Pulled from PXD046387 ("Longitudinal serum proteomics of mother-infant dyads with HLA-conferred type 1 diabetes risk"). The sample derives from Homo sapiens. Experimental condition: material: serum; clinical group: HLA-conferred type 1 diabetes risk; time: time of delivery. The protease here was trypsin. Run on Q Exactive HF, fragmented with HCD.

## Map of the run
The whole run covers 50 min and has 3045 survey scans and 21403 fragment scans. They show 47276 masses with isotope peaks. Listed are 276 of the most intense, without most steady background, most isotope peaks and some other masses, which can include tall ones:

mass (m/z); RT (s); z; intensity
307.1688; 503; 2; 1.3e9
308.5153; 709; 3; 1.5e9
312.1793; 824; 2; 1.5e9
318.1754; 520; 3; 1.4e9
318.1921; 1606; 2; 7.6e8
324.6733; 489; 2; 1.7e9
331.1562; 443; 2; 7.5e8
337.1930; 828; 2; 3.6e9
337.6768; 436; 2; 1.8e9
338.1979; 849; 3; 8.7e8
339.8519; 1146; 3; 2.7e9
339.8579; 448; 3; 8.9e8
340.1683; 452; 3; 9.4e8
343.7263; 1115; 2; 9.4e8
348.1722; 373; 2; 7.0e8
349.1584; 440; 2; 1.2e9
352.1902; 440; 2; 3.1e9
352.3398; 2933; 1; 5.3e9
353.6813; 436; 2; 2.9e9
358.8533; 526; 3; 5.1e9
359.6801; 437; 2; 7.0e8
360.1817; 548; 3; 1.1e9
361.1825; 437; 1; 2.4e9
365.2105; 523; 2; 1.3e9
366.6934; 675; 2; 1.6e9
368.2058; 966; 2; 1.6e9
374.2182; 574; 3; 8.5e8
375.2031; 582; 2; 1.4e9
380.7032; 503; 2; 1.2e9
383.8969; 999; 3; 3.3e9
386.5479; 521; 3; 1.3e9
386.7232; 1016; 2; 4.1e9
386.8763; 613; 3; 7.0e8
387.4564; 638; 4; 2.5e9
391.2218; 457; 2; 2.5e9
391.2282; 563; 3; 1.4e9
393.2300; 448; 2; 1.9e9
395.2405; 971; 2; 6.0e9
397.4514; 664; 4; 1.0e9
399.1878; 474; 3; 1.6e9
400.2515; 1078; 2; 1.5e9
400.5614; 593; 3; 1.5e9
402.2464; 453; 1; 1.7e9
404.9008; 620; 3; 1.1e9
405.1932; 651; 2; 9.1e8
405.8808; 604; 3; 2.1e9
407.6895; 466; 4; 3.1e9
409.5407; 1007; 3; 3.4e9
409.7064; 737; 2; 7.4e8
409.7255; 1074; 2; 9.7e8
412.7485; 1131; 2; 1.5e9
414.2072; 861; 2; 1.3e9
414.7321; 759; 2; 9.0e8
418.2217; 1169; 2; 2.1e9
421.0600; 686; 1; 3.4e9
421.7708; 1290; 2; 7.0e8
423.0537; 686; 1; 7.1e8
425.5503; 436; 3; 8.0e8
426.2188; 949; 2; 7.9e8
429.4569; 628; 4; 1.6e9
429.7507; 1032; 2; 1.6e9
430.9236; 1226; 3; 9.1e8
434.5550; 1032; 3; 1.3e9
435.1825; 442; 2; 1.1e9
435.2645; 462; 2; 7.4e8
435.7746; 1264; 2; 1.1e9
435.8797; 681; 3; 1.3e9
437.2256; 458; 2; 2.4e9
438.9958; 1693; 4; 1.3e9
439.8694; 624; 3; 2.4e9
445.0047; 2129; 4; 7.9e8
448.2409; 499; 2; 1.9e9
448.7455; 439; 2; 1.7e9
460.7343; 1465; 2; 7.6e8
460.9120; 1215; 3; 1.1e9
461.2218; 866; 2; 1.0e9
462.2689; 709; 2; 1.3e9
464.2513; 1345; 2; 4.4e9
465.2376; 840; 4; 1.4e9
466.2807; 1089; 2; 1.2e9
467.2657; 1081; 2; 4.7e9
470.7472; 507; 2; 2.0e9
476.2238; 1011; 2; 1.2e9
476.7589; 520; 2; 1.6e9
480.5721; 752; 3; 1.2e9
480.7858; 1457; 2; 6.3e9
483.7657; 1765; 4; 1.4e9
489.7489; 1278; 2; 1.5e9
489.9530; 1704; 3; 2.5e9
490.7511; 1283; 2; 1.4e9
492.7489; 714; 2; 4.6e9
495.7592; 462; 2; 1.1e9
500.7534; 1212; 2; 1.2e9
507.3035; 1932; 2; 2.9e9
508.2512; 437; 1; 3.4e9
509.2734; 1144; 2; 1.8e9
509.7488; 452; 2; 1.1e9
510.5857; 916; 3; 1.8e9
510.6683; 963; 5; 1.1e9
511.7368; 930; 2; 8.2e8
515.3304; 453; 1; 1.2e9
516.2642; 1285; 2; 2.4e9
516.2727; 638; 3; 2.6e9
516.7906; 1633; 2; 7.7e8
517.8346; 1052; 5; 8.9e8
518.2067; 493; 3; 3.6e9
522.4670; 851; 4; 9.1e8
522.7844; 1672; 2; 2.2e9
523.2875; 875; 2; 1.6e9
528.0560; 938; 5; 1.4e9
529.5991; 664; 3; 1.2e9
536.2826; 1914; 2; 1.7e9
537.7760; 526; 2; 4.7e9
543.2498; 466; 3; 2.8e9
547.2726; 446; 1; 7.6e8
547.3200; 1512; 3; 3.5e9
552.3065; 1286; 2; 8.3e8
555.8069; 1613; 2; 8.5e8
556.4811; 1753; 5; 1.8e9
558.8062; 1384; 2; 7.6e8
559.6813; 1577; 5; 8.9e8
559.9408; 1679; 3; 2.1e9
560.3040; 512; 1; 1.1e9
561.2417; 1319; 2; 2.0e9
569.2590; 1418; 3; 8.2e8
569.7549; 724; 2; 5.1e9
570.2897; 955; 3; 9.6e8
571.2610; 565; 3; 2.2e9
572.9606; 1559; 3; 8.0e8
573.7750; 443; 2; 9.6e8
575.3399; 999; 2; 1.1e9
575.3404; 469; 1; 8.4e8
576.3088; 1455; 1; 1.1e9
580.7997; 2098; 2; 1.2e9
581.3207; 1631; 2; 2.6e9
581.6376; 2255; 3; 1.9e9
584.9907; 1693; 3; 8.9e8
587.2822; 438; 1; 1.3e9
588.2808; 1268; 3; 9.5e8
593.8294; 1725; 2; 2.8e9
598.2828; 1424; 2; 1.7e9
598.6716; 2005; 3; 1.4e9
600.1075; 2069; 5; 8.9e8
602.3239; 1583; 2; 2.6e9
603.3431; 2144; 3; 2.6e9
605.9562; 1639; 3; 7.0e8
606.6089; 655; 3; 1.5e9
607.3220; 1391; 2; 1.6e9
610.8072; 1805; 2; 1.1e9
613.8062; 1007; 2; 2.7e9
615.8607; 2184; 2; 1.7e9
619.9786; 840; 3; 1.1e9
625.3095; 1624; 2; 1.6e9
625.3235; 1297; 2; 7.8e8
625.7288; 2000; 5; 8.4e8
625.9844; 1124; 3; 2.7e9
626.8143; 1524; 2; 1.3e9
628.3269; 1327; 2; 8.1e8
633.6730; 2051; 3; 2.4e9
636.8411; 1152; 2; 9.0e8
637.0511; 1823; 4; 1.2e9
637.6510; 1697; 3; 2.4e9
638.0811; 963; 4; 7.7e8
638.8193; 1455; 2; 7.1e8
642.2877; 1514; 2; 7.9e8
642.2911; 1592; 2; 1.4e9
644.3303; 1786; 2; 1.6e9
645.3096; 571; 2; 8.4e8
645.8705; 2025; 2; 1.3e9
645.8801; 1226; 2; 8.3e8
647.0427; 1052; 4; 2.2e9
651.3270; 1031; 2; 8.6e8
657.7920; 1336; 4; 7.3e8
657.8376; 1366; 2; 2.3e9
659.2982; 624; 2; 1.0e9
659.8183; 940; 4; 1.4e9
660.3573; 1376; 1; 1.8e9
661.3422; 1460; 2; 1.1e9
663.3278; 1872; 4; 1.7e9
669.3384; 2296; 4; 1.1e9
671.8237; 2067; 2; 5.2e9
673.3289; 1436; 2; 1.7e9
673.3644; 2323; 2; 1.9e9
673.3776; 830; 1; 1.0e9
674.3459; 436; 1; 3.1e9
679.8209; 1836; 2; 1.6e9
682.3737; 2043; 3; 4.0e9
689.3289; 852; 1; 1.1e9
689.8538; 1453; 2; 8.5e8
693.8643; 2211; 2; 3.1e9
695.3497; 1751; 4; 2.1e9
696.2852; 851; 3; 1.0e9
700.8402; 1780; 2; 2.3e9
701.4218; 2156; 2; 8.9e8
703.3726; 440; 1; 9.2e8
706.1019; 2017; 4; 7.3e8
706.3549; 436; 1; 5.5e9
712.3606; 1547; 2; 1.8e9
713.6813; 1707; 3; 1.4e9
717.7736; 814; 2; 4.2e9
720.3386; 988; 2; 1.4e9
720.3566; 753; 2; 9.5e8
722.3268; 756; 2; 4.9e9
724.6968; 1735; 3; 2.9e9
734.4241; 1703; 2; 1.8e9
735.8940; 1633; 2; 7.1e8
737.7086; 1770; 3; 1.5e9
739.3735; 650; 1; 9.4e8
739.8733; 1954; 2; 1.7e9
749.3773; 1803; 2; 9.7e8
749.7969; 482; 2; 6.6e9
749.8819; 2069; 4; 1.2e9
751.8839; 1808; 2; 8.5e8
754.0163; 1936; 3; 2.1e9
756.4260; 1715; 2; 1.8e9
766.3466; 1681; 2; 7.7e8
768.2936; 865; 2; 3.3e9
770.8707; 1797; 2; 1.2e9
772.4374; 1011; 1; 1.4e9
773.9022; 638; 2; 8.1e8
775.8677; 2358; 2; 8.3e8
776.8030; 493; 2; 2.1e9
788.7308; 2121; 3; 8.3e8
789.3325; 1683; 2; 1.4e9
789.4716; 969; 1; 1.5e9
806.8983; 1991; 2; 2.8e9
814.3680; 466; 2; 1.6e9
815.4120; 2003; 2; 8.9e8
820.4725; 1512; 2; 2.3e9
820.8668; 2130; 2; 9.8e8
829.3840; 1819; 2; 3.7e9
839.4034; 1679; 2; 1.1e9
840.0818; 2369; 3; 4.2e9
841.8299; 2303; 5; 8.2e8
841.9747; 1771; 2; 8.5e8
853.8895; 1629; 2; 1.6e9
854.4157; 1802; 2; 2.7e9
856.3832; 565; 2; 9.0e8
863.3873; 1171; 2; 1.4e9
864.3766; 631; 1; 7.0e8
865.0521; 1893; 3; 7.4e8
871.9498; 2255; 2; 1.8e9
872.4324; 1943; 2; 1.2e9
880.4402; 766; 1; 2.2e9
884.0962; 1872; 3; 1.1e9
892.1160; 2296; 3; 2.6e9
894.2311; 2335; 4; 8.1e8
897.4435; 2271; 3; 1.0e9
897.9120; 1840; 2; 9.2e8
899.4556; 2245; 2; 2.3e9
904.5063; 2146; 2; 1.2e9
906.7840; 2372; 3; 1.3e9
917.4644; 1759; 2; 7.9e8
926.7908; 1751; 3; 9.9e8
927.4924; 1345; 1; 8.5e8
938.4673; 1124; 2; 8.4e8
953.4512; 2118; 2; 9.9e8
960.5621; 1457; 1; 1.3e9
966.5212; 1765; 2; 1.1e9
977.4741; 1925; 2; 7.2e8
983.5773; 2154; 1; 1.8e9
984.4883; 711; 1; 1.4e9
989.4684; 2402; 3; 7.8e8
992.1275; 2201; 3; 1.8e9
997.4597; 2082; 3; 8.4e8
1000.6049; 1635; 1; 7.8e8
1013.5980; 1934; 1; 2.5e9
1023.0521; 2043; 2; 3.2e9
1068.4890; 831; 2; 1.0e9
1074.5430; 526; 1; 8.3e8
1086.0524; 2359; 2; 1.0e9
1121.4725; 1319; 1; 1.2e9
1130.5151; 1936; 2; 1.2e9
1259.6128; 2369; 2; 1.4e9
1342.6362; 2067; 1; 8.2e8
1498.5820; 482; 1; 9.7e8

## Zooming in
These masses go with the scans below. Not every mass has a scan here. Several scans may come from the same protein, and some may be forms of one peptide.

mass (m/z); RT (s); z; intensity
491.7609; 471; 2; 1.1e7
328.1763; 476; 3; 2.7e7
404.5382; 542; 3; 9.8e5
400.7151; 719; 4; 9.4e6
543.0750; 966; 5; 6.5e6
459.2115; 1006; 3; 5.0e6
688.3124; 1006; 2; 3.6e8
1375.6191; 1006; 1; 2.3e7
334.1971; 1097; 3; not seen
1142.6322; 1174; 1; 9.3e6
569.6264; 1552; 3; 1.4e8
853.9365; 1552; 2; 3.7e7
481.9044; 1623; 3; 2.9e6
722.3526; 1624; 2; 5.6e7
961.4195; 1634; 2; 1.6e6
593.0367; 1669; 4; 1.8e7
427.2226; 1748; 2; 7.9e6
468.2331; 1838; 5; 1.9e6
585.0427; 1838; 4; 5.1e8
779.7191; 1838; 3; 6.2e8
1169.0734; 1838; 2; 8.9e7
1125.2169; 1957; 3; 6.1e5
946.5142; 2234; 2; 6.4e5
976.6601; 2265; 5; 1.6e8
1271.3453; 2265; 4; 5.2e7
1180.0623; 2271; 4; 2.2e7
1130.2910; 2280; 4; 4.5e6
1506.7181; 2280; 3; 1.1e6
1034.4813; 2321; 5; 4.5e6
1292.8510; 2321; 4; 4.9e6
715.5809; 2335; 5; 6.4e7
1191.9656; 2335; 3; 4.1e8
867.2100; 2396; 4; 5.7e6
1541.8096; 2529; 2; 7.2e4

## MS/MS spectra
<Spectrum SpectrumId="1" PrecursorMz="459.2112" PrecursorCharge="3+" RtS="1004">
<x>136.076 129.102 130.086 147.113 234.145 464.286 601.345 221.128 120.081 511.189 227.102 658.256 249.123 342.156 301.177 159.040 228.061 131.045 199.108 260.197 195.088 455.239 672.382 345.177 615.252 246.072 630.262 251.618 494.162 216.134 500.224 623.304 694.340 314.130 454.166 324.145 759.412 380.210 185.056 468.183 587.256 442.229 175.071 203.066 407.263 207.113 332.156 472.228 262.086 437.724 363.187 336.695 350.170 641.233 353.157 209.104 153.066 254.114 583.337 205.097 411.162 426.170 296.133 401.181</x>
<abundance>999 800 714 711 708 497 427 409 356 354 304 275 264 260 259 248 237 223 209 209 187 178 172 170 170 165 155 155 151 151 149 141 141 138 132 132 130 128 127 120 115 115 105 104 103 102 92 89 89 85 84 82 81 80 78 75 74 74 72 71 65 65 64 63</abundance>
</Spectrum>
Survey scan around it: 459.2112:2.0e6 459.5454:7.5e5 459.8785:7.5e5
Peak identities:
136.076  immonium Y
129.102  y1-18
130.086  y1-17
147.113  y1
234.145  y2
221.128  a2
120.081  immonium F
249.123  b2
345.177  y3-18
216.134  y2-18
623.304  y5
694.340  y6
442.229  y4-18
332.156  b3-18
363.187  y3
350.170  b3
Top hit: TFTC[Carbamidomethyl]TAAYPESK (99%)

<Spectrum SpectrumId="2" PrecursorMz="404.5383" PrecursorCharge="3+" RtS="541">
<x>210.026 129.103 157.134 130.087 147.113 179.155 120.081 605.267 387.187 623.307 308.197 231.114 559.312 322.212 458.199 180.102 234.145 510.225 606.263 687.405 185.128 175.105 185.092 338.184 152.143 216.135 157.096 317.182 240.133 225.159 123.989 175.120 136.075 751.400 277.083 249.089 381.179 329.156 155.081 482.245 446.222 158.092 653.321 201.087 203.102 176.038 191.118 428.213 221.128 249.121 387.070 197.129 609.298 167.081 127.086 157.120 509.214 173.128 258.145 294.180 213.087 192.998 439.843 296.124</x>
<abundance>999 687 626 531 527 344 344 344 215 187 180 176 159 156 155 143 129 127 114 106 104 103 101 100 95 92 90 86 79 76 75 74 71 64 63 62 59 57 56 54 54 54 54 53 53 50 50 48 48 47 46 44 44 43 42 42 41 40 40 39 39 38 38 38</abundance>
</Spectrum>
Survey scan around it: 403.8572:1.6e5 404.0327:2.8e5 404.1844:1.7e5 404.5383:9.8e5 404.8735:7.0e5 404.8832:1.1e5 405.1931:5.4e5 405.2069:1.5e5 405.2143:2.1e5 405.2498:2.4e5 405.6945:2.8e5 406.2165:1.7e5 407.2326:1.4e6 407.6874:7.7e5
Peak identities:
129.103  y1-18
157.134  a2
130.087  y1-17
147.113  y1
623.307  y5
559.312  y5-64
234.145  y2
510.225  y4
687.405  y6-64
185.128  b2
216.135  y2-18
317.182  y3-64
751.400  y6
381.179  y3
446.222  y4-64
Top hit: AIM[Oxidation]EKLEM[Oxidation]SK (99%)

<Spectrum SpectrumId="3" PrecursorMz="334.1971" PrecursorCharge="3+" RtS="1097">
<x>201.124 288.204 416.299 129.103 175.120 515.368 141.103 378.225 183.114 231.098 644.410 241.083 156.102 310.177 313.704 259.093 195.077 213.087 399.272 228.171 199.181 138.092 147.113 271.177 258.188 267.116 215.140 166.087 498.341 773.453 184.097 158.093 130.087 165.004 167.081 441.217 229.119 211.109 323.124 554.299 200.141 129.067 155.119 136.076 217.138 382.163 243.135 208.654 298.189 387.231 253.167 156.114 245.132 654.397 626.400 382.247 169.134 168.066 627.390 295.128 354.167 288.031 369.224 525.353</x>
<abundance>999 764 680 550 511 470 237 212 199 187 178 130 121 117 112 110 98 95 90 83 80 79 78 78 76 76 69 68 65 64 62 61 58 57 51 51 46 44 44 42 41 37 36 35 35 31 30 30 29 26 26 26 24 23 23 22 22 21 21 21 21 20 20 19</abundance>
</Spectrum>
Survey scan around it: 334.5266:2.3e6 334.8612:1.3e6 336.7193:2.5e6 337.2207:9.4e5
Peak identities:
201.124  internal EV-28
288.204  y2
416.299  y3
175.120  y1
515.368  y4
378.225  y6-18^2
231.098  internal EE-28
644.410  y5
241.083  internal EE-18
313.704  y5-18^2
259.093  internal EE
399.272  y3-17
228.171  internal VK
271.177  y2-17
258.188  y4^2
498.341  y4-17
773.453  y6
158.093  y1-17
229.119  internal EV
211.109  b2-17
200.141  a2
208.654  y3^2
387.231  y6^2
626.400  y5-18
627.390  y5-17
Top hit: VQEEVKLR (99%)

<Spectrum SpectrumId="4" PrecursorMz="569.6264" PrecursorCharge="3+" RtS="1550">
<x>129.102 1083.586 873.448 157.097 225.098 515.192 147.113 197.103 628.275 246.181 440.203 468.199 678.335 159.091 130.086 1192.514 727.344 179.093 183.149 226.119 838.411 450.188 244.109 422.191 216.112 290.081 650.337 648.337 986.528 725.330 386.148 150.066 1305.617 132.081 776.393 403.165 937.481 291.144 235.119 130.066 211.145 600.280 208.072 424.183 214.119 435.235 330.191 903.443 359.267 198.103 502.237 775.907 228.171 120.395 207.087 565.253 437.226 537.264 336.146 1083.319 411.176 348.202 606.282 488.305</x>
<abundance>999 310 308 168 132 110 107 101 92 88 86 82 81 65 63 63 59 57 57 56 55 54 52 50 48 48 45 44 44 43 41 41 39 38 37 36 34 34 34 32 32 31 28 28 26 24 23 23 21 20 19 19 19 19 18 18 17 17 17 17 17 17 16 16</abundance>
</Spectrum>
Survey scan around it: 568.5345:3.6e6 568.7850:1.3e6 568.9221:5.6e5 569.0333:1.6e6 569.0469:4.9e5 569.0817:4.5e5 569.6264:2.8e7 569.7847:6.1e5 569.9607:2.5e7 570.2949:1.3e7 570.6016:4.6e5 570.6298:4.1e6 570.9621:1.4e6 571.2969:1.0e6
Peak identities:
129.102  a2
1083.586  y9
873.448  y7
157.097  b2
225.098  internal SH
515.192  internal PQC[Carbamidomethyl]E
147.113  y1
197.103  internal SH-28
628.275  internal PQC[Carbamidomethyl]EI
246.181  y2
468.199  internal GWSH
159.091  immonium W
130.086  y1-17
727.344  internal PQC[Carbamidomethyl]EIV
183.149  internal PL-28
226.119  internal PQ
244.109  internal GW
216.112  internal GW-28
290.081  internal C[Carbamidomethyl]E
648.337  y5
986.528  y8
725.330  internal PLPQC[Carbamidomethyl]E
386.148  internal PQC[Carbamidomethyl]
776.393  y6
403.165  internal C[Carbamidomethyl]EI
235.119  internal HP
211.145  internal PL
214.119  b3
435.235  internal SHPL
359.267  y3
228.171  y2-18
207.087  internal SH-18
437.226  y7^2
411.176  internal WSH
348.202  internal HPL
606.282  b6-18
488.305  y4
Top hit: GVGWSHPLPQC[Carbamidomethyl]EIVK (99%)

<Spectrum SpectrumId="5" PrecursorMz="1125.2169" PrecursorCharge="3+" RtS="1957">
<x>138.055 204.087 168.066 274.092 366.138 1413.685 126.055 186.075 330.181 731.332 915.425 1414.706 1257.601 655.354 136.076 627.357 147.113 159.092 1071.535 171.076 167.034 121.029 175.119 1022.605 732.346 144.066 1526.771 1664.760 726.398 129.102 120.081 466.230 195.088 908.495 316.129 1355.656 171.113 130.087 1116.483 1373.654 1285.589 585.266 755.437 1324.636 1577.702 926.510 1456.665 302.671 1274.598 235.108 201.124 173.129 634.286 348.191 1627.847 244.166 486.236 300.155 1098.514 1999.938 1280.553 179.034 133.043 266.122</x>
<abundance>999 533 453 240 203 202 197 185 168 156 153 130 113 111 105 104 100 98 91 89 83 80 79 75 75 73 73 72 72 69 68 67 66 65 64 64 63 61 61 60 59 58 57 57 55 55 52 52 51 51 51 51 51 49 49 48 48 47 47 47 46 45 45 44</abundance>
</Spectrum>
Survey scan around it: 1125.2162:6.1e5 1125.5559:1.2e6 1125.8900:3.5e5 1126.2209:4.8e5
Peak identities:
1413.685  y12
330.181  b3-18
731.332  y6
915.425  y8
1257.601  y10
655.354  b6
627.357  a6
147.113  y1
159.092  immonium W
1071.535  y9
1526.771  y13
726.398  b7
129.102  y1-18
120.081  immonium F
908.495  b9-18
1355.656  b13-18
130.087  y1-17
926.510  b9
1456.665  y26^2
1274.598  b12
235.108  b2
634.286  y5
348.191  b3
1627.847  y14
1999.938  y17
133.043  immonium C(cam)
266.122  internal GHA
Top hit: FSLLGHASISC[Carbamidomethyl]TVENETIGVWRPSPPTC[Carbamidomethyl]EK isolated at M+1 (98%)

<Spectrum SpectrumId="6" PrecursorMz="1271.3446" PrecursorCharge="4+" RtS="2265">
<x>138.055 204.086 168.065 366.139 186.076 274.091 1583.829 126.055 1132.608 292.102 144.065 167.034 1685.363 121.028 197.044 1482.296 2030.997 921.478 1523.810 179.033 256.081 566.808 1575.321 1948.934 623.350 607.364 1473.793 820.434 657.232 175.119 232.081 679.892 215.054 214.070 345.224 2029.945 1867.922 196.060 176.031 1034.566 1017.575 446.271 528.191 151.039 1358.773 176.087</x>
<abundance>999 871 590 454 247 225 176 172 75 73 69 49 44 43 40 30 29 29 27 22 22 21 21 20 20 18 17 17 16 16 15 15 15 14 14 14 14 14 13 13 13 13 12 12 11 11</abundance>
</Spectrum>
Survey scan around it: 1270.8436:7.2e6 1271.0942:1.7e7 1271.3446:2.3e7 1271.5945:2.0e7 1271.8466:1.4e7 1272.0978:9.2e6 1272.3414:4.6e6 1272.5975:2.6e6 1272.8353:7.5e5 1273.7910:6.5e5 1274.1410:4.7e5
Peak identities:
138.055  HexNAc fragment
204.086  HexNAc
168.065  HexNAc-2H2O
366.139  HexHexNAc
186.076  HexNAc-H2O
274.091  NeuAc-H2O
1583.829  Y1^2
1132.608  b10
292.102  NeuAc
144.065  HexNAc fragment
1482.296  Y0^2
921.478  y8
566.808  b10^2
623.350  b11^2
607.364  b5
820.434  y7
657.232  HexHexNAcNeuAc
175.119  y1
679.892  b12^2
345.224  y3
1034.566  y9
1017.575  b9
446.271  y4
528.191  Hex2HexNAc
1358.773  b12
Top hit: LSLHRPALEDLLLGSEAN[Glycan:HexNAc5Hex5NeuAc1]LTC[Carbamidomethyl]TLTGLR isolated at M+2 (90%)

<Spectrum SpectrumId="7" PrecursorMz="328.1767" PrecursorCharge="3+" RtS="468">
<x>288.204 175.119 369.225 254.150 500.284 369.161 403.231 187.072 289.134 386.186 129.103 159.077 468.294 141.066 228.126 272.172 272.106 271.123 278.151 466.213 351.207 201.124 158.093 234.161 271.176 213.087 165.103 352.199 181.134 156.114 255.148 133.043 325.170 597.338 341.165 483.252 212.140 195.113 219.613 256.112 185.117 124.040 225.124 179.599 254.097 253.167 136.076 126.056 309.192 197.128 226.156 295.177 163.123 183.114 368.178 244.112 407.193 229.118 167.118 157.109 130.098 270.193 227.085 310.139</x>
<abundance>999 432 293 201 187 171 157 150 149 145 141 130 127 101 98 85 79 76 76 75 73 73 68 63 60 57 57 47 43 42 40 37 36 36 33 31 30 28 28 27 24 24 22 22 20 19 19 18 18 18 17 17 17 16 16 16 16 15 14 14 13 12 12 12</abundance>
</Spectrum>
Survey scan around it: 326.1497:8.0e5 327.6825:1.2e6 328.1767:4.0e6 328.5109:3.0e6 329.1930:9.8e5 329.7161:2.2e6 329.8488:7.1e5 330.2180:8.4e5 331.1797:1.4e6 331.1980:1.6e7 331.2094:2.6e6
Peak identities:
288.204  y2
175.119  y1
500.284  y4
369.161  b3-17
403.231  y3
289.134  b2
386.186  b3
272.106  b2-17
271.123  b2-18
466.213  b4-17
201.124  internal DI-28
158.093  y1-17
271.176  y2-17
213.087  internal PD
133.043  a1
597.338  y5
483.252  y4-17
195.113  internal PP
226.156  internal KP
368.178  b3-18
407.193  internal PPPD
229.118  internal DI
167.118  internal PP-28
157.109  y1-18
270.193  y2-18
310.139  internal PPD
Top hit: C[Carbamidomethyl]KPPPDIR (98%)

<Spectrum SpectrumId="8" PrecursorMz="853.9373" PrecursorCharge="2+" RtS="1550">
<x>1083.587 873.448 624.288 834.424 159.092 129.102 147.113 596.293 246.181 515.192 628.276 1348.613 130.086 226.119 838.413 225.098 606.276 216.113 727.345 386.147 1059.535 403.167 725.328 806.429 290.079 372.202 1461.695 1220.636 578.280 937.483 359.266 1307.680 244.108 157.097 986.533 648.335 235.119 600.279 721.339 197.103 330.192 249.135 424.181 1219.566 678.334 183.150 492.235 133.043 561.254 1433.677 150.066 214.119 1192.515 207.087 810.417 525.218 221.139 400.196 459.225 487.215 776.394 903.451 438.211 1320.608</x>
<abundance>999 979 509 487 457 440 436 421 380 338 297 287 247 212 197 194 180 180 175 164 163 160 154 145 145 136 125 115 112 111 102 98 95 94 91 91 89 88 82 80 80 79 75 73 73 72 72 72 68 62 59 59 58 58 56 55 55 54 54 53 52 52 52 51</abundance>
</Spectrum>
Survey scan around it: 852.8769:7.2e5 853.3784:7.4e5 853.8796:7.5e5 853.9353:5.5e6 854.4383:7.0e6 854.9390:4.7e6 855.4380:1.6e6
Same neutral mass as scan 4, in a different charge state and at about the same time. Recurring here: that scan's y1, y2, y3, y5, y6, y7, y8 and y9.
Peak identities:
1083.587  y9
873.448  y7
624.288  b6
834.424  b8
159.092  immonium W
129.102  a2
147.113  y1
596.293  a6
246.181  y2
515.192  internal PQC[Carbamidomethyl]E
628.276  internal PQC[Carbamidomethyl]EI
1348.613  b12
130.086  y1-17
226.119  internal PQ
225.098  internal SH
606.276  b6-18
216.113  internal GW-28
727.345  internal PQC[Carbamidomethyl]EIV
386.147  internal PQC[Carbamidomethyl]
1059.535  b10
403.167  internal C[Carbamidomethyl]EI
725.328  internal PLPQC[Carbamidomethyl]E
806.429  a8
290.079  internal C[Carbamidomethyl]E
372.202  a4
1461.695  b13
1220.636  y10
359.266  y3
1307.680  y11
244.108  internal GW
157.097  b2
986.533  y8
648.335  y5
235.119  internal HP
721.339  b7
197.103  internal SH-28
1219.566  b11
133.043  immonium C(cam)
214.119  b3
207.087  internal SH-18
400.196  b4
776.394  y6
1320.608  a12
Top hit: GVGWSHPLPQC[Carbamidomethyl]EIVK (99%)

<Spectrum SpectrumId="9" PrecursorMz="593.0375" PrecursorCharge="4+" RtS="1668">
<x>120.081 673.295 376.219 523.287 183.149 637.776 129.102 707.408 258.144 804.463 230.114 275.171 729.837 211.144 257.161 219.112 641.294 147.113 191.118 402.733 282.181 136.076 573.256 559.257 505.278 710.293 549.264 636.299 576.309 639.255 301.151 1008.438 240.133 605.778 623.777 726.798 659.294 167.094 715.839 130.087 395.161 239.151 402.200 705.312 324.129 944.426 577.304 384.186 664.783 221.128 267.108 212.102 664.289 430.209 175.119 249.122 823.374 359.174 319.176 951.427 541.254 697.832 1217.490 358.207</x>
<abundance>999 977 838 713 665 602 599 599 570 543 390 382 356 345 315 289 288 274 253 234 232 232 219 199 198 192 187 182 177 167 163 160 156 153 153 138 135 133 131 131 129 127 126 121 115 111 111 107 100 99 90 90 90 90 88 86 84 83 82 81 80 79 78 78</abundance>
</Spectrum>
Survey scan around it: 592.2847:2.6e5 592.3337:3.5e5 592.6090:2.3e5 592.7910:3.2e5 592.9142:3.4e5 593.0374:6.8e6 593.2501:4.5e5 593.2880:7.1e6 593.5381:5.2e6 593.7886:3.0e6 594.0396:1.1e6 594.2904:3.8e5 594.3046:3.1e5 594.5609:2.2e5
Peak identities:
120.081  immonium F
376.219  y3
523.287  y4
183.149  internal LP-28
129.102  y1-18
707.408  y6
258.144  y2-17
804.463  y7
230.114  internal TQ
275.171  y2
211.144  internal LP
257.161  y2-18
219.112  internal AF
147.113  y1
191.118  internal AF-28
402.733  y7^2
282.181  internal ALP
505.278  y4-18
549.264  b5
636.299  b6
576.309  y5-18
301.151  b3
726.798  b13^2
130.087  y1-17
402.200  b4
384.186  b4-18
221.128  internal TF-28
212.102  internal TQ-18
249.122  internal TF
358.207  y3-18
Top hit: KGDTFSC[Carbamidomethyl]M[Oxidation]VGH[Oxidation]EALPLAFTQK (70%); alternatively none of these (30%)

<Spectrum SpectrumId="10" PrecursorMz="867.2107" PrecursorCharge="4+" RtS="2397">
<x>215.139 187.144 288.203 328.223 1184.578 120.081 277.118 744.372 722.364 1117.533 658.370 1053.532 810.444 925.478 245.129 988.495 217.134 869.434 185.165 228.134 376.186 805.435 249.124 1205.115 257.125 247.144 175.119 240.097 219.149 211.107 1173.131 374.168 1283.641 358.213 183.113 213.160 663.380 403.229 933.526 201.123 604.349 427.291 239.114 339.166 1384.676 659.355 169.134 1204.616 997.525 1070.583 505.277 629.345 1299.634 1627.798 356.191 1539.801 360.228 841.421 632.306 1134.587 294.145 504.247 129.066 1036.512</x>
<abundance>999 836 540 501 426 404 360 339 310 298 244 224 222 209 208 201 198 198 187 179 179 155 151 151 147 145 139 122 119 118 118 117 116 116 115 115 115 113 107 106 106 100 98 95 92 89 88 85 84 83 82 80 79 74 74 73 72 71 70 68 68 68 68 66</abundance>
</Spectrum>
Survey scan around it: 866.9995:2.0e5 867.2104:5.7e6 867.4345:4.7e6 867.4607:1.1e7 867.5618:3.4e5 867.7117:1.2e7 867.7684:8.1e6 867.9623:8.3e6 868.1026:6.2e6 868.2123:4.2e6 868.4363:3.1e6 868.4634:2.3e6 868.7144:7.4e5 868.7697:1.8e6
Peak identities:
215.139  b2
187.144  a2
328.223  b3
120.081  immonium F
744.372  y12-18^2
722.364  y6
658.370  y6-64
869.434  y7
376.186  internal VFE
805.435  y7-64
1205.115  y19^2 M+1
175.119  y1
358.213  internal PFL
933.526  y8-64
604.349  internal PFLFV
427.291  b4
1204.616  y19^2
997.525  y8
1070.583  y9-64
505.277  internal PFLF
356.191  internal VQQ
360.228  internal LVF
1134.587  y9
504.247  internal FEVQ
Top hit: TLLVFEVQQPFLFVLWDQQHKFPVFM[Oxidation]GR (90%)

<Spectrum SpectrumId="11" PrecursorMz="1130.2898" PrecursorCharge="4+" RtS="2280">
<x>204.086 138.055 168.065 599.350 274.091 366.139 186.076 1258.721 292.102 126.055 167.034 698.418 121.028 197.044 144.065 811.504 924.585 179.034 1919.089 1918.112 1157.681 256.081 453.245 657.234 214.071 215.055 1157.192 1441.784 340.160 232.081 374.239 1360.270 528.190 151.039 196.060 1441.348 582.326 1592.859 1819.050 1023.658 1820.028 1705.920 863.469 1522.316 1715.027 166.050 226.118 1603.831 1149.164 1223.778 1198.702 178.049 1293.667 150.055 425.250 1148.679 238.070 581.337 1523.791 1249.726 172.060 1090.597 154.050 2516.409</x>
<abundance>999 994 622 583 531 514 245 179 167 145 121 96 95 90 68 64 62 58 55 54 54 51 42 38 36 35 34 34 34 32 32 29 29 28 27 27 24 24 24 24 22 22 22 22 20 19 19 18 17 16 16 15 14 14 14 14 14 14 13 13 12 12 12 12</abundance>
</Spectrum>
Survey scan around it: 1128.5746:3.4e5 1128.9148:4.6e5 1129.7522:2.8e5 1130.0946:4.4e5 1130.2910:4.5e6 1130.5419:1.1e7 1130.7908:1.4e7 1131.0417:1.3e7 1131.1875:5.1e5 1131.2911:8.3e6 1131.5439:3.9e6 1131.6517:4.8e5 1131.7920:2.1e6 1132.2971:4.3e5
Peak identities:
204.086  HexNAc
138.055  HexNAc fragment
168.065  HexNAc-2H2O
599.350  y5
274.091  NeuAc-H2O
366.139  HexHexNAc
186.076  HexNAc-H2O
1258.721  Y1^2
292.102  NeuAc
698.418  y6
144.065  HexNAc fragment
811.504  y7
924.585  y8
453.245  internal PQNL
657.234  HexHexNAcNeuAc
1157.192  Y0^2
340.160  internal PQN
374.239  y3
1360.270  Y2^2
528.190  Hex2HexNAc
582.326  y5-17
1023.658  y9
863.469  b8
1522.316  Y4^2
1715.027  b16
226.118  internal PQ
1223.778  y11
1090.597  b10
Top hit: VGQLQLSHN[Glycan:HexNAc4Hex5NeuAc2]LSLVILVPQNLK (90%)

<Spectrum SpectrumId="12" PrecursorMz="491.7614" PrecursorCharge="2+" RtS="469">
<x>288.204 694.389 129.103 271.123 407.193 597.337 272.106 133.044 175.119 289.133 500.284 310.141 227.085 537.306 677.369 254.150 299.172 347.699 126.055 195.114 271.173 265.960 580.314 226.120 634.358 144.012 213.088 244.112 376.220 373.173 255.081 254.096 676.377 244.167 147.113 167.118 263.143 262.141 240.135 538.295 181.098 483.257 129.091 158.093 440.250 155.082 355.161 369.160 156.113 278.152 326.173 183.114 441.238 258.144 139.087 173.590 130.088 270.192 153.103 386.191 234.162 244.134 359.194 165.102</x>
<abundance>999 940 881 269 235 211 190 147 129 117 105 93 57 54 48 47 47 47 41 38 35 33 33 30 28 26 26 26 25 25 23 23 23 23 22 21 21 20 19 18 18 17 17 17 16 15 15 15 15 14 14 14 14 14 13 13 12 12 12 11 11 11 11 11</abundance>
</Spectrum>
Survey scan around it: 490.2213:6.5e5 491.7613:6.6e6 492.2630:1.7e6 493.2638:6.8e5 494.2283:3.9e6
The same neutral mass as scan 7, in a different charge state and at about the same time. Recurring here: that scan's b2, b3, y1, y2, y4 and y5.
Peak identities:
288.204  y2
694.389  y6
271.123  b2-18
407.193  internal PPPD
597.337  y5
272.106  b2-17
133.044  a1
175.119  y1
289.133  b2
500.284  y4
310.141  internal PPD
677.369  y6-17
299.172  y5^2
347.699  y6^2
195.114  internal PP
580.314  y5-17
213.088  internal PD
676.377  y6-18
167.118  internal PP-28
483.257  y4-17
158.093  y1-17
369.160  b3-17
326.173  internal PDI
270.192  y2-18
386.191  b3
Top hit: C[Carbamidomethyl]KPPPDIR (99%)

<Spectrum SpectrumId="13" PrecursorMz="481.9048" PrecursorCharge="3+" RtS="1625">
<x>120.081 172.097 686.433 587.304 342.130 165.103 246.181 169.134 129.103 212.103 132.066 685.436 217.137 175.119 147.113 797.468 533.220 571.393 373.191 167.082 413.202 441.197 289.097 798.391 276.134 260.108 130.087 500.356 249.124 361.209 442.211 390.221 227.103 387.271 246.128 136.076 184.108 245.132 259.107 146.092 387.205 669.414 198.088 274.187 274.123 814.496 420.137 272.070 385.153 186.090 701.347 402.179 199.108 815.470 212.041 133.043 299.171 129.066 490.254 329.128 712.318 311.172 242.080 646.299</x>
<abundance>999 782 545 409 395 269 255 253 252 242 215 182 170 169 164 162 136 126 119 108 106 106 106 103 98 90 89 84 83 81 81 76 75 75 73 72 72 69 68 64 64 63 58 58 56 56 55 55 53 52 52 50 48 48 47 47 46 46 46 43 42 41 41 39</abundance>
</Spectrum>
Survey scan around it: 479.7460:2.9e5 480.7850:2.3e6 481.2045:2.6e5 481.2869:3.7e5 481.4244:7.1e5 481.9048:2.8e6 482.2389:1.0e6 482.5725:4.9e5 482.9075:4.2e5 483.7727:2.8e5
Peak identities:
587.304  y5
246.181  y2
129.103  y1-18
217.137  a2
147.113  y1
533.220  b4
373.191  b3
130.087  y1-17
361.209  y3
245.132  b2
701.347  y6
133.043  immonium C(cam)
490.254  y4
Top hit: LMQC[Carbamidomethyl]LPNPEDVK (99%)
Likely also present: FQNALLVR/2 at m/z 480.79, with y1 175.119, y2 274.187, b2 276.134, y3 387.271, y4 500.356, y5 571.393, y6 685.436

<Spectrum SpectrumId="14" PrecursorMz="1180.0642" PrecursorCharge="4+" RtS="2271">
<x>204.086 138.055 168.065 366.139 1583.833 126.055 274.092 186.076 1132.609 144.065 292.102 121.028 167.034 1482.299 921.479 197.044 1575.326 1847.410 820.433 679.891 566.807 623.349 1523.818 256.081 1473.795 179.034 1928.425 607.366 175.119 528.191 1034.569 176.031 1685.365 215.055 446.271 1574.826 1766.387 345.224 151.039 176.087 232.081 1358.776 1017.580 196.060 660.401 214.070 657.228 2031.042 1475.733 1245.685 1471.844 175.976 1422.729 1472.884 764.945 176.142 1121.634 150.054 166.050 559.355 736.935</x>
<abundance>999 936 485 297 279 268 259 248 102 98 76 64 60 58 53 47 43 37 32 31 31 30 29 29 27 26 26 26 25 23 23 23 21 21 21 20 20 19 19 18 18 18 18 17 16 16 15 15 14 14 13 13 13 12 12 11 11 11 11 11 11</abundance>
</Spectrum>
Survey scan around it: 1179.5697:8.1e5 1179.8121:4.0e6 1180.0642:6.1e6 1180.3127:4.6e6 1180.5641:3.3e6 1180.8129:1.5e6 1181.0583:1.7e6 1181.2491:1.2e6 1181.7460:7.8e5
Peak identities:
204.086  HexNAc
138.055  HexNAc fragment
168.065  HexNAc-2H2O
366.139  HexHexNAc
1583.833  Y1^2
274.092  NeuAc-H2O
186.076  HexNAc-H2O
1132.609  b10
144.065  HexNAc fragment
292.102  NeuAc
1482.299  Y0^2
921.479  y8
820.433  y7
679.891  b12^2
566.807  b10^2
623.349  b11^2
607.366  b5
175.119  y1
528.191  Hex2HexNAc
1034.569  y9
1685.365  Y2^2
446.271  y4
345.224  y3
1358.776  b12
1017.580  b9
660.401  y6
657.228  HexHexNAcNeuAc
1245.685  b11
764.945  b14^2
559.355  y5
Top hit: LSLHRPALEDLLLGSEAN[Glycan:HexNAc4Hex4NeuAc1]LTC[Carbamidomethyl]TLTGLR isolated at M+2 (90%)

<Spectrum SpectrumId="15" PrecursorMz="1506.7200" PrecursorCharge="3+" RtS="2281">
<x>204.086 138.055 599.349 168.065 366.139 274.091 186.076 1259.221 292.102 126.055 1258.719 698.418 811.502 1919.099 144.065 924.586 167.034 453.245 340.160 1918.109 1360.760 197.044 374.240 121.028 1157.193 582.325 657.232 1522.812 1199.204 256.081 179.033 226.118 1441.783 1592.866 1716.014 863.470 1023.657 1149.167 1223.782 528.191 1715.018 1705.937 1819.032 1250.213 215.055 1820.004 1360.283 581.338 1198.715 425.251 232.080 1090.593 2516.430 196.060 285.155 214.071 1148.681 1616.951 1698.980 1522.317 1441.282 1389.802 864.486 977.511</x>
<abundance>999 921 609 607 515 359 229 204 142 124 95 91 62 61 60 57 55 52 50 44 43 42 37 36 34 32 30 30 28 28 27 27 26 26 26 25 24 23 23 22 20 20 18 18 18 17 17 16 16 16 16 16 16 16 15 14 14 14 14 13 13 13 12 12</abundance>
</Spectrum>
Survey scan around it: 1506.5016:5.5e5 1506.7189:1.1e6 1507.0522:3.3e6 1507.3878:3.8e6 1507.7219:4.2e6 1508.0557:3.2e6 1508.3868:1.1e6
Peak identities:
204.086  HexNAc
138.055  HexNAc fragment
599.349  y5
168.065  HexNAc-2H2O
366.139  HexHexNAc
274.091  NeuAc-H2O
186.076  HexNAc-H2O
1259.221  Y1^2 M+1
292.102  NeuAc
1258.719  Y1^2
698.418  y6
811.502  y7
144.065  HexNAc fragment
924.586  y8
453.245  internal PQNL
340.160  internal PQN
374.240  y3
1157.193  Y0^2
582.325  y5-17
657.232  HexHexNAcNeuAc
1522.812  Y4^2 M+1
226.118  internal PQ
1441.783  Y3^2 M+1
1716.014  b16 M+1
863.470  b8
1023.657  y9
1223.782  y11
528.191  Hex2HexNAc
1715.018  b16
1090.593  b10
2516.430  Y1
285.155  b3
1522.317  Y4^2
1441.282  Y3^2
977.511  b9
Top hit: VGQLQLSHN[Glycan:HexNAc4Hex5NeuAc2]LSLVILVPQNLK (90%)

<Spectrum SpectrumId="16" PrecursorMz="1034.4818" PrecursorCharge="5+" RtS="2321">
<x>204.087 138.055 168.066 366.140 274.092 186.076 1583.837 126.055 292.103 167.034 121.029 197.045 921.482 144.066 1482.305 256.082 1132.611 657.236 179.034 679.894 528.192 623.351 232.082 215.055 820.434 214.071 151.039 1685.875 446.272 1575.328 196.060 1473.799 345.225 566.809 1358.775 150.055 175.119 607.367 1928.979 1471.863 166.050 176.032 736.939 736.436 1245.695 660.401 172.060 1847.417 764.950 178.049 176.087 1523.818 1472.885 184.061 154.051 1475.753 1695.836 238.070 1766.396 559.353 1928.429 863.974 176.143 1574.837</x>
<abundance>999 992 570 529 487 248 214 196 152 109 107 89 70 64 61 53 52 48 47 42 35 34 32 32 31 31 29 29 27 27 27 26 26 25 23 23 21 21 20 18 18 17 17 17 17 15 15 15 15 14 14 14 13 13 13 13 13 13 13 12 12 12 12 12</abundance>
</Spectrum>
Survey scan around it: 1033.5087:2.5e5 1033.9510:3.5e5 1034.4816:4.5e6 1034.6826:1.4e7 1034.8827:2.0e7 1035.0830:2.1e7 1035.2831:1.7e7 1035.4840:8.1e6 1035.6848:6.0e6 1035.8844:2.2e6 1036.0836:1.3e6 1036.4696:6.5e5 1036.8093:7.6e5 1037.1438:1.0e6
Peak identities:
204.087  HexNAc
138.055  HexNAc fragment
168.066  HexNAc-2H2O
366.140  HexHexNAc
274.092  NeuAc-H2O
186.076  HexNAc-H2O
1583.837  Y1^2
292.103  NeuAc
921.482  y8
144.066  HexNAc fragment
1482.305  Y0^2
1132.611  b10
657.236  HexHexNAcNeuAc
679.894  b12^2
528.192  Hex2HexNAc
623.351  b11^2
820.434  y7
446.272  y4
345.225  y3
566.809  b10^2
1358.775  b12
175.119  y1
607.367  b5
1471.863  b13
736.939  b13^2 M+1
736.436  b13^2
1245.695  b11
660.401  y6
764.950  b14^2
1766.396  Y3^2
559.353  y5
863.974  b16-18^2
Top hit: LSLHRPALEDLLLGSEAN[Glycan:HexNAc4Hex5NeuAc2]LTC[Carbamidomethyl]TLTGLR (90%)

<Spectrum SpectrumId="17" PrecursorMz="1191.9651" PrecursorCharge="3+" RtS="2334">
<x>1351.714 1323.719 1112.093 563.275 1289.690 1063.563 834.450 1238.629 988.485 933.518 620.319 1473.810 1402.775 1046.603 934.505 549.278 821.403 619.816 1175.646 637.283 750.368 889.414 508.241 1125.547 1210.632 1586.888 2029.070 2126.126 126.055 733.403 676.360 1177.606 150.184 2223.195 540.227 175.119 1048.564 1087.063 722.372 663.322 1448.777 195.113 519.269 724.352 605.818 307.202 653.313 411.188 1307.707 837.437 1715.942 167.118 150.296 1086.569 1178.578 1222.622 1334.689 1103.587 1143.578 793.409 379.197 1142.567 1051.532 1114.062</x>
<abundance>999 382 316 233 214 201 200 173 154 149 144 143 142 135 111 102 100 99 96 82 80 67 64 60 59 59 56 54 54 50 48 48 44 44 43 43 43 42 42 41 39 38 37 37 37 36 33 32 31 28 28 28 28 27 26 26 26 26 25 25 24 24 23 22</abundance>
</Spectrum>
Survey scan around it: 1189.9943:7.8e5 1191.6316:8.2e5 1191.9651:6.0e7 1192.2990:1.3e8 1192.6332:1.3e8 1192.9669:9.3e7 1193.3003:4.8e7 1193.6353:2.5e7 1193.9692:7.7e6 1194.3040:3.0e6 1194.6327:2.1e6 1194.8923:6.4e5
Peak identities:
1351.714  b12
1323.719  a12
1112.093  y20^2
563.275  b10^2
1289.690  y11
1063.563  y19^2
834.450  y7
1238.629  b11
988.485  b9
933.518  y8
620.319  y5
1473.810  y13
1402.775  y12
1046.603  y9
619.816  b11^2
1175.646  y10
637.283  internal PPPSEE
889.414  b8
508.241  internal PPPSE
1125.547  b10
1210.632  a11
1586.888  y14
2029.070  y18
2126.126  y19
733.403  y6
676.360  b12^2
540.227  internal PPSEE
175.119  y1
1087.063  b20^2 M+1
663.322  b6
1448.777  b13
195.113  internal PP
519.269  y4
653.313  internal PPSEEL
411.188  internal PPSE
1715.942  y15
167.118  internal PP-28
1086.569  b20^2
1334.689  b12-17
379.197  internal PPPS
Top hit: SGNTFRPEVHLLPPPSEELALNELVTLTC[Carbamidomethyl]LAR (99%)

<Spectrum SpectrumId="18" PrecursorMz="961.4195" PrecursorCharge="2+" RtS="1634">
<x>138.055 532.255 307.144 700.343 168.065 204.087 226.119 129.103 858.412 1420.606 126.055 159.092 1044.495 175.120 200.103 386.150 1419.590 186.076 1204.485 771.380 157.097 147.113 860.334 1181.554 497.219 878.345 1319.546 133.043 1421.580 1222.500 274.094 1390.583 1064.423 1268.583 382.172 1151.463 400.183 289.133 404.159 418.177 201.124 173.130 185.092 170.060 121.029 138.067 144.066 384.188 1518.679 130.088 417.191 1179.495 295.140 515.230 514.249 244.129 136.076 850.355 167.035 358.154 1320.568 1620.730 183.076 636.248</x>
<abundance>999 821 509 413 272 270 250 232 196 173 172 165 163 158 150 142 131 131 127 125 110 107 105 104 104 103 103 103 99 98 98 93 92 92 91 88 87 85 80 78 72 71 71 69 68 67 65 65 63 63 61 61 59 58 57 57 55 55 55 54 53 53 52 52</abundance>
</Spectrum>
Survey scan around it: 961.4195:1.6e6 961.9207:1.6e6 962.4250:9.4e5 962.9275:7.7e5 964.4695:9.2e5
Peak identities:
532.255  y4
307.144  y2
700.343  y6
226.119  b2-18
129.103  a1
858.412  y8
159.092  immonium W
1044.495  y9
386.150  b3-18
1204.485  b10-18
771.380  y7
157.097  b1
147.113  y1
860.334  b7-18
1181.554  y10
878.345  b7
1319.546  b11
133.043  immonium C(cam)
1222.500  b10
1390.583  b12
1064.423  b8
1268.583  y11
1151.463  b9
289.133  y2-18
404.159  b3
418.177  y3-17
1518.679  y13
130.088  y1-17
417.191  y3-18
515.230  y4-17
244.129  b2
136.076  immonium Y
850.355  a7
636.248  b5-18
Top hit: [Carbamyl]-LSC[Carbamidomethyl]SYSHWSAPAPQC[Carbamidomethyl]K (90%)

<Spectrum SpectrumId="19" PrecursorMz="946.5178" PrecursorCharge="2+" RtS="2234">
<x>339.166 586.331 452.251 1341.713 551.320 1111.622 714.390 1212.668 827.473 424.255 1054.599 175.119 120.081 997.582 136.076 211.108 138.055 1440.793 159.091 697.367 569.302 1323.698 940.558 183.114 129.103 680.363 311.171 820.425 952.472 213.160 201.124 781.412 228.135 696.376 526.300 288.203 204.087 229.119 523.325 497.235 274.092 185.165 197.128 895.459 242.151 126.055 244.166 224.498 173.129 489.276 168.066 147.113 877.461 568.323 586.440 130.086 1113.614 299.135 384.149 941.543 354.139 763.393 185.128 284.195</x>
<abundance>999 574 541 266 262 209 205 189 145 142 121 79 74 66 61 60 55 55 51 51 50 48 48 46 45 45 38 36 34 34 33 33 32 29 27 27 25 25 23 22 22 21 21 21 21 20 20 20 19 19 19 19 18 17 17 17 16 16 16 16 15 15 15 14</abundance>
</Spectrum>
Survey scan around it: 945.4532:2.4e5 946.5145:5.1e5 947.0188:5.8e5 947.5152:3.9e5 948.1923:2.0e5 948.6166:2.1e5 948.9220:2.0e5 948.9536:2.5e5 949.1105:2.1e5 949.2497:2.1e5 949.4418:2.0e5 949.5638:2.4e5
Peak identities:
339.166  b3
586.331  y6
452.251  b4
1341.713  y14
551.320  b5
1111.622  y12
714.390  y7
1212.668  y13
827.473  y8
424.255  a4
1054.599  y11
175.119  y1
997.582  y10
211.108  b2
1440.793  y15
697.367  y7-17
569.302  y6-17
1323.698  y14-18
940.558  y9
183.114  a2
680.363  b6
311.171  a3
820.425  b8-18
952.472  b10
213.160  internal LV
201.124  internal SL
781.412  b7
228.135  internal VQ
696.376  y7-18
288.203  y2
229.119  internal VE
523.325  a5
185.165  internal LV-28
895.459  b9
242.151  internal QL
173.129  internal SL-28
489.276  y5
568.323  y6-18
299.135  internal PGGS
763.393  b7-18
284.195  internal GLI
Top hit: [Glu->pyro-Glu]-EVQLVETGGGLIQPGGSLR (75%); alternatively none of these (25%)

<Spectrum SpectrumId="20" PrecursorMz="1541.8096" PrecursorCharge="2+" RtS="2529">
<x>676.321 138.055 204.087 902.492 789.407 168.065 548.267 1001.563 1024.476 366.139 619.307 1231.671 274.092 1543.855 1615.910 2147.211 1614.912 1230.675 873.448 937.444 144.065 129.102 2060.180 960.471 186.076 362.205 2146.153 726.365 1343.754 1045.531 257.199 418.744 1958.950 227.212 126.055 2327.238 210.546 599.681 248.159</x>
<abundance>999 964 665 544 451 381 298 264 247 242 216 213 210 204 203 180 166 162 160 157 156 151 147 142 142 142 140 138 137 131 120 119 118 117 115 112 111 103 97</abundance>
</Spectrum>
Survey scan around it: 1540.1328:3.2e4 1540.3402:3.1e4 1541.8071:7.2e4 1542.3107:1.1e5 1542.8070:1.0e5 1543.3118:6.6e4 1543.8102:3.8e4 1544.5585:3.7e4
Peak identities:
676.321  y7
902.492  y9
789.407  y8
548.267  y5
1001.563  y10
1024.476  b9
619.307  y6
1231.671  y12 M+1
1543.855  y15
1615.910  y16 M+1
1614.912  y16
1230.675  y12
873.448  b8-64
937.444  b8
129.102  y1-18
960.471  b9-64
362.205  y3
2146.153  y21
1343.754  y13
248.159  y2
Top hit: KVETNM[Oxidation]AFSPFSIASLLTQVLLGAGENTK (99%)

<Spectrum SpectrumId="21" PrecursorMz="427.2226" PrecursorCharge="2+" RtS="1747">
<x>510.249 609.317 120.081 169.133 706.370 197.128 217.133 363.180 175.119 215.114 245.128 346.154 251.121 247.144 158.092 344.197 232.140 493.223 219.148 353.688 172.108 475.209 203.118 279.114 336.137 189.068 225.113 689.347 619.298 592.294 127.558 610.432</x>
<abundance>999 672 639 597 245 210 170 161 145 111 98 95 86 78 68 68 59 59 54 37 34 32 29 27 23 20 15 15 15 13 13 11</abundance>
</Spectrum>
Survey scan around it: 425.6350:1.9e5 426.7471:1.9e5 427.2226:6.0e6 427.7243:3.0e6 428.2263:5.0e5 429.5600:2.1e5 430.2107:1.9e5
Peak identities:
510.249  y4
609.317  y5
120.081  immonium F
169.133  internal PV-28
706.370  y6
197.128  internal PV
217.133  a2
363.180  y3
175.119  y1
215.114  y2-17
245.128  b2
346.154  y3-17
251.121  internal FM-28
247.144  internal VF
158.092  y1-17
344.197  b3
232.140  y2
493.223  y4-17
219.148  internal VF-28
353.688  y6^2
279.114  internal FM
336.137  internal FMG
189.068  internal MG
689.347  y6-17
592.294  y5-17
Top hit: FPVFMGR (99%)

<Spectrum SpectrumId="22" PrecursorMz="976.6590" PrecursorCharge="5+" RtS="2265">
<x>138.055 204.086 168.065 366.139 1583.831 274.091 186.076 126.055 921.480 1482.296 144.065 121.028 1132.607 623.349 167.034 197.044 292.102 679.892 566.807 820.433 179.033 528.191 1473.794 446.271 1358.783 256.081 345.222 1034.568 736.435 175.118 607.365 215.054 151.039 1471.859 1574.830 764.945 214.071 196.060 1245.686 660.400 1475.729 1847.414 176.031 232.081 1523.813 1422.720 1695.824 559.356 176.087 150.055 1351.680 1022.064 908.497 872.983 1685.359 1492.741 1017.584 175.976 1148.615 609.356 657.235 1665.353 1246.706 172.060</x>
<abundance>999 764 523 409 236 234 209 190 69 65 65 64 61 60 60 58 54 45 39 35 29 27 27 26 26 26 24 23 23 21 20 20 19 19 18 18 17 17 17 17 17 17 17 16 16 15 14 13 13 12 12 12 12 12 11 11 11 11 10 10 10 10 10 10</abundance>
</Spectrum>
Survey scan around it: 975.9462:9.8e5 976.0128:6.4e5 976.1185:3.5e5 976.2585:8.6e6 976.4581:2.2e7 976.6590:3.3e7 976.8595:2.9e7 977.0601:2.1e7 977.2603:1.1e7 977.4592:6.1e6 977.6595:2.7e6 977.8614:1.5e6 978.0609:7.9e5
Peak identities:
138.055  HexNAc fragment
204.086  HexNAc
168.065  HexNAc-2H2O
366.139  HexHexNAc
1583.831  Y1^2
274.091  NeuAc-H2O
186.076  HexNAc-H2O
921.480  y8
1482.296  Y0^2
144.065  HexNAc fragment
1132.607  b10
623.349  b11^2
292.102  NeuAc
679.892  b12^2
566.807  b10^2
820.433  y7
528.191  Hex2HexNAc
446.271  y4
1358.783  b12
345.222  y3
1034.568  y9
736.435  b13^2
175.118  y1
607.365  b5
1471.859  b13
764.945  b14^2
1245.686  b11
660.400  y6
1847.414  Y4^2
559.356  y5
1022.064  b19^2
908.497  b17^2
872.983  b16^2
1492.741  y14
1017.584  b9
1148.615  y10
657.235  HexHexNAcNeuAc
Top hit: LSLHRPALEDLLLGSEAN[Glycan:HexNAc4Hex5NeuAc1]LTC[Carbamidomethyl]TLTGLR isolated at M+2 (90%)

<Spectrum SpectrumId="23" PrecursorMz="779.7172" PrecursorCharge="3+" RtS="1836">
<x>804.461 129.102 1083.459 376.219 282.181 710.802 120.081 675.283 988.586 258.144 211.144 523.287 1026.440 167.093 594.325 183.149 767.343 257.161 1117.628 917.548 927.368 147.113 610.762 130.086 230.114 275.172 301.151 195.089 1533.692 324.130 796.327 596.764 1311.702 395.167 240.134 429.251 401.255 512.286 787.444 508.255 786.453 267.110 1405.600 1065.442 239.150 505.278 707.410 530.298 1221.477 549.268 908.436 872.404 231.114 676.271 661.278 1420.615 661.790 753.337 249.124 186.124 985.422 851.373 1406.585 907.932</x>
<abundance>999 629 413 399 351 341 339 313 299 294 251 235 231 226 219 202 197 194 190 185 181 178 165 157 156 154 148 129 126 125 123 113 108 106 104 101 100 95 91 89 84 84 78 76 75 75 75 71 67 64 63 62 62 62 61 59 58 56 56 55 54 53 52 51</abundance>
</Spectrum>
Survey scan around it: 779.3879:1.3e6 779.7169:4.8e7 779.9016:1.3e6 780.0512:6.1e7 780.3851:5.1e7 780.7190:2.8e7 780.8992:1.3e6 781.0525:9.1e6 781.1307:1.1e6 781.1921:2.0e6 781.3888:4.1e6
Peak identities:
804.461  y7
129.102  y1-18
1083.459  b10
376.219  y3
282.181  internal ALP
710.802  b13^2
120.081  immonium F
675.283  b12^2
988.586  y9
258.144  y2-17
211.144  internal LP
523.287  y4
1026.440  b9
167.093  internal GH-28
594.325  y5
183.149  internal LP-28
767.343  b14^2
257.161  y2-18
1117.628  y10
917.548  y8
927.368  b8
147.113  y1
610.762  b11^2
130.086  y1-17
230.114  internal TQ
275.172  y2
301.151  b3
195.089  internal GH
1533.692  b14
324.130  internal GHE
796.327  b7
1311.702  y12
395.167  internal GHEA
429.251  internal PLAF
787.444  y7-17
786.453  y7-18
267.110  internal HE
1065.442  b10-18
505.278  y4-18
707.410  y6
530.298  internal PLAFT
549.268  b5
908.436  b17^2 M+1
872.404  b16^2
231.114  internal MV
1420.615  b13
249.124  internal TF
186.124  b2
907.932  b17^2
Top hit: KGDTFSC[Carbamidomethyl]MVGHEALPLAFTQK (99%)

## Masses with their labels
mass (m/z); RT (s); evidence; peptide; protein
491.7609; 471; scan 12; C[Carbamidomethyl]KPPPDIR; C4BPA
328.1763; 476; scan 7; C[Carbamidomethyl]KPPPDIR; C4BPA
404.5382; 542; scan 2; AIM[Oxidation]EKLEM[Oxidation]SK; SERPING1
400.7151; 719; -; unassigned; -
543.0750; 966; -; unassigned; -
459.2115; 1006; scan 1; TFTC[Carbamidomethyl]TAAYPESK; IGHA1
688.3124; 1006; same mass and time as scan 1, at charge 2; TFTC[Carbamidomethyl]TAAYPESK; IGHA1
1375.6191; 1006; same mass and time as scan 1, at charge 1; TFTC[Carbamidomethyl]TAAYPESK; IGHA1
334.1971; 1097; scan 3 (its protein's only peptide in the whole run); VQEEVKLR; CDK5RAP2 (rests on one peptide)
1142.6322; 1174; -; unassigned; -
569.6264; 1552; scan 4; GVGWSHPLPQC[Carbamidomethyl]EIVK; C4BPA
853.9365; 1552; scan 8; GVGWSHPLPQC[Carbamidomethyl]EIVK; C4BPA
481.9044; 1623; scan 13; LMQC[Carbamidomethyl]LPNPEDVK; C4BPA
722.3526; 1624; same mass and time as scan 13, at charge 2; LMQC[Carbamidomethyl]LPNPEDVK; C4BPA
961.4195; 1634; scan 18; [Carbamyl]-LSC[Carbamidomethyl]SYSHWSAPAPQC[Carbamidomethyl]K; C4BPA
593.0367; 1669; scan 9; KGDTFSC[Carbamidomethyl]M[Oxidation]VGH[Oxidation]EALPLAFTQK (uncertain); IGHA1, if the peptide is right
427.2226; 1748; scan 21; FPVFMGR; SERPING1
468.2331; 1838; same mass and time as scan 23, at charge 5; KGDTFSC[Carbamidomethyl]MVGHEALPLAFTQK; IGHA1
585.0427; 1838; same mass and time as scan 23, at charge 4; KGDTFSC[Carbamidomethyl]MVGHEALPLAFTQK; IGHA1
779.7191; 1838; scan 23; KGDTFSC[Carbamidomethyl]MVGHEALPLAFTQK; IGHA1
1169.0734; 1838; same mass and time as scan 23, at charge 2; KGDTFSC[Carbamidomethyl]MVGHEALPLAFTQK; IGHA1
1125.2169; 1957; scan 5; FSLLGHASISC[Carbamidomethyl]TVENETIGVWRPSPPTC[Carbamidomethyl]EK isolated at M+1; C4BPA
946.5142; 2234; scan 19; [Glu->pyro-Glu]-EVQLVETGGGLIQPGGSLR (uncertain); Immunoglobulin alpha-2 heavy chain (P0DOX2) (or a close relative), if the peptide is right
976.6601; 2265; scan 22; LSLHRPALEDLLLGSEAN[Glycan:HexNAc4Hex5NeuAc1]LTC[Carbamidomethyl]TLTGLR isolated at M+2; IGHA1 (or a close relative)
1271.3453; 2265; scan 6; LSLHRPALEDLLLGSEAN[Glycan:HexNAc5Hex5NeuAc1]LTC[Carbamidomethyl]TLTGLR isolated at M+2; IGHA1 (or a close relative)
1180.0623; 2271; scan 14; LSLHRPALEDLLLGSEAN[Glycan:HexNAc4Hex4NeuAc1]LTC[Carbamidomethyl]TLTGLR isolated at M+2; IGHA1 (or a close relative)
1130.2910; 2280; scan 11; VGQLQLSHN[Glycan:HexNAc4Hex5NeuAc2]LSLVILVPQNLK; SERPING1
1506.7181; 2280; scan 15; VGQLQLSHN[Glycan:HexNAc4Hex5NeuAc2]LSLVILVPQNLK; SERPING1
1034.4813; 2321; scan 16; LSLHRPALEDLLLGSEAN[Glycan:HexNAc4Hex5NeuAc2]LTC[Carbamidomethyl]TLTGLR; IGHA1 (or a close relative)
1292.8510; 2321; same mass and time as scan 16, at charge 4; LSLHRPALEDLLLGSEAN[Glycan:HexNAc4Hex5NeuAc2]LTC[Carbamidomethyl]TLTGLR; IGHA1 (or a close relative)
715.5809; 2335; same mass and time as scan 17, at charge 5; SGNTFRPEVHLLPPPSEELALNELVTLTC[Carbamidomethyl]LAR; IGHA1 (or a close relative)
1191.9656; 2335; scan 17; SGNTFRPEVHLLPPPSEELALNELVTLTC[Carbamidomethyl]LAR; IGHA1 (or a close relative)
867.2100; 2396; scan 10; TLLVFEVQQPFLFVLWDQQHKFPVFM[Oxidation]GR; SERPING1
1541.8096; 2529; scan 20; KVETNM[Oxidation]AFSPFSIASLLTQVLLGAGENTK; SERPING1

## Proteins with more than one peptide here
- Scans 1, 6, 14, 16, 17, 22 and 23: 4 peptides of Immunoglobulin heavy constant alpha 1 (IGHA1, P01876). These scans cover residues 127-153, 201-212, 222-253 and 307-327 of its 398 residues. 2 of the peptides could also come from a close relative. Scan 9 may belong here too.
- Scans 2, 10, 11, 15, 20 and 21: 5 peptides of Plasma protease C1 inhibitor (SERPING1, P05155). These scans cover residues 162-190, 344-364, 381-390 and 467-494 of its 500 residues.
- Scans 4, 5, 7, 8, 12, 13 and 18: 5 peptides of C4b-binding protein alpha chain (C4BPA, P04003). These scans cover residues 160-182, 207-236, 466-481 and 555-566 of its 597 residues.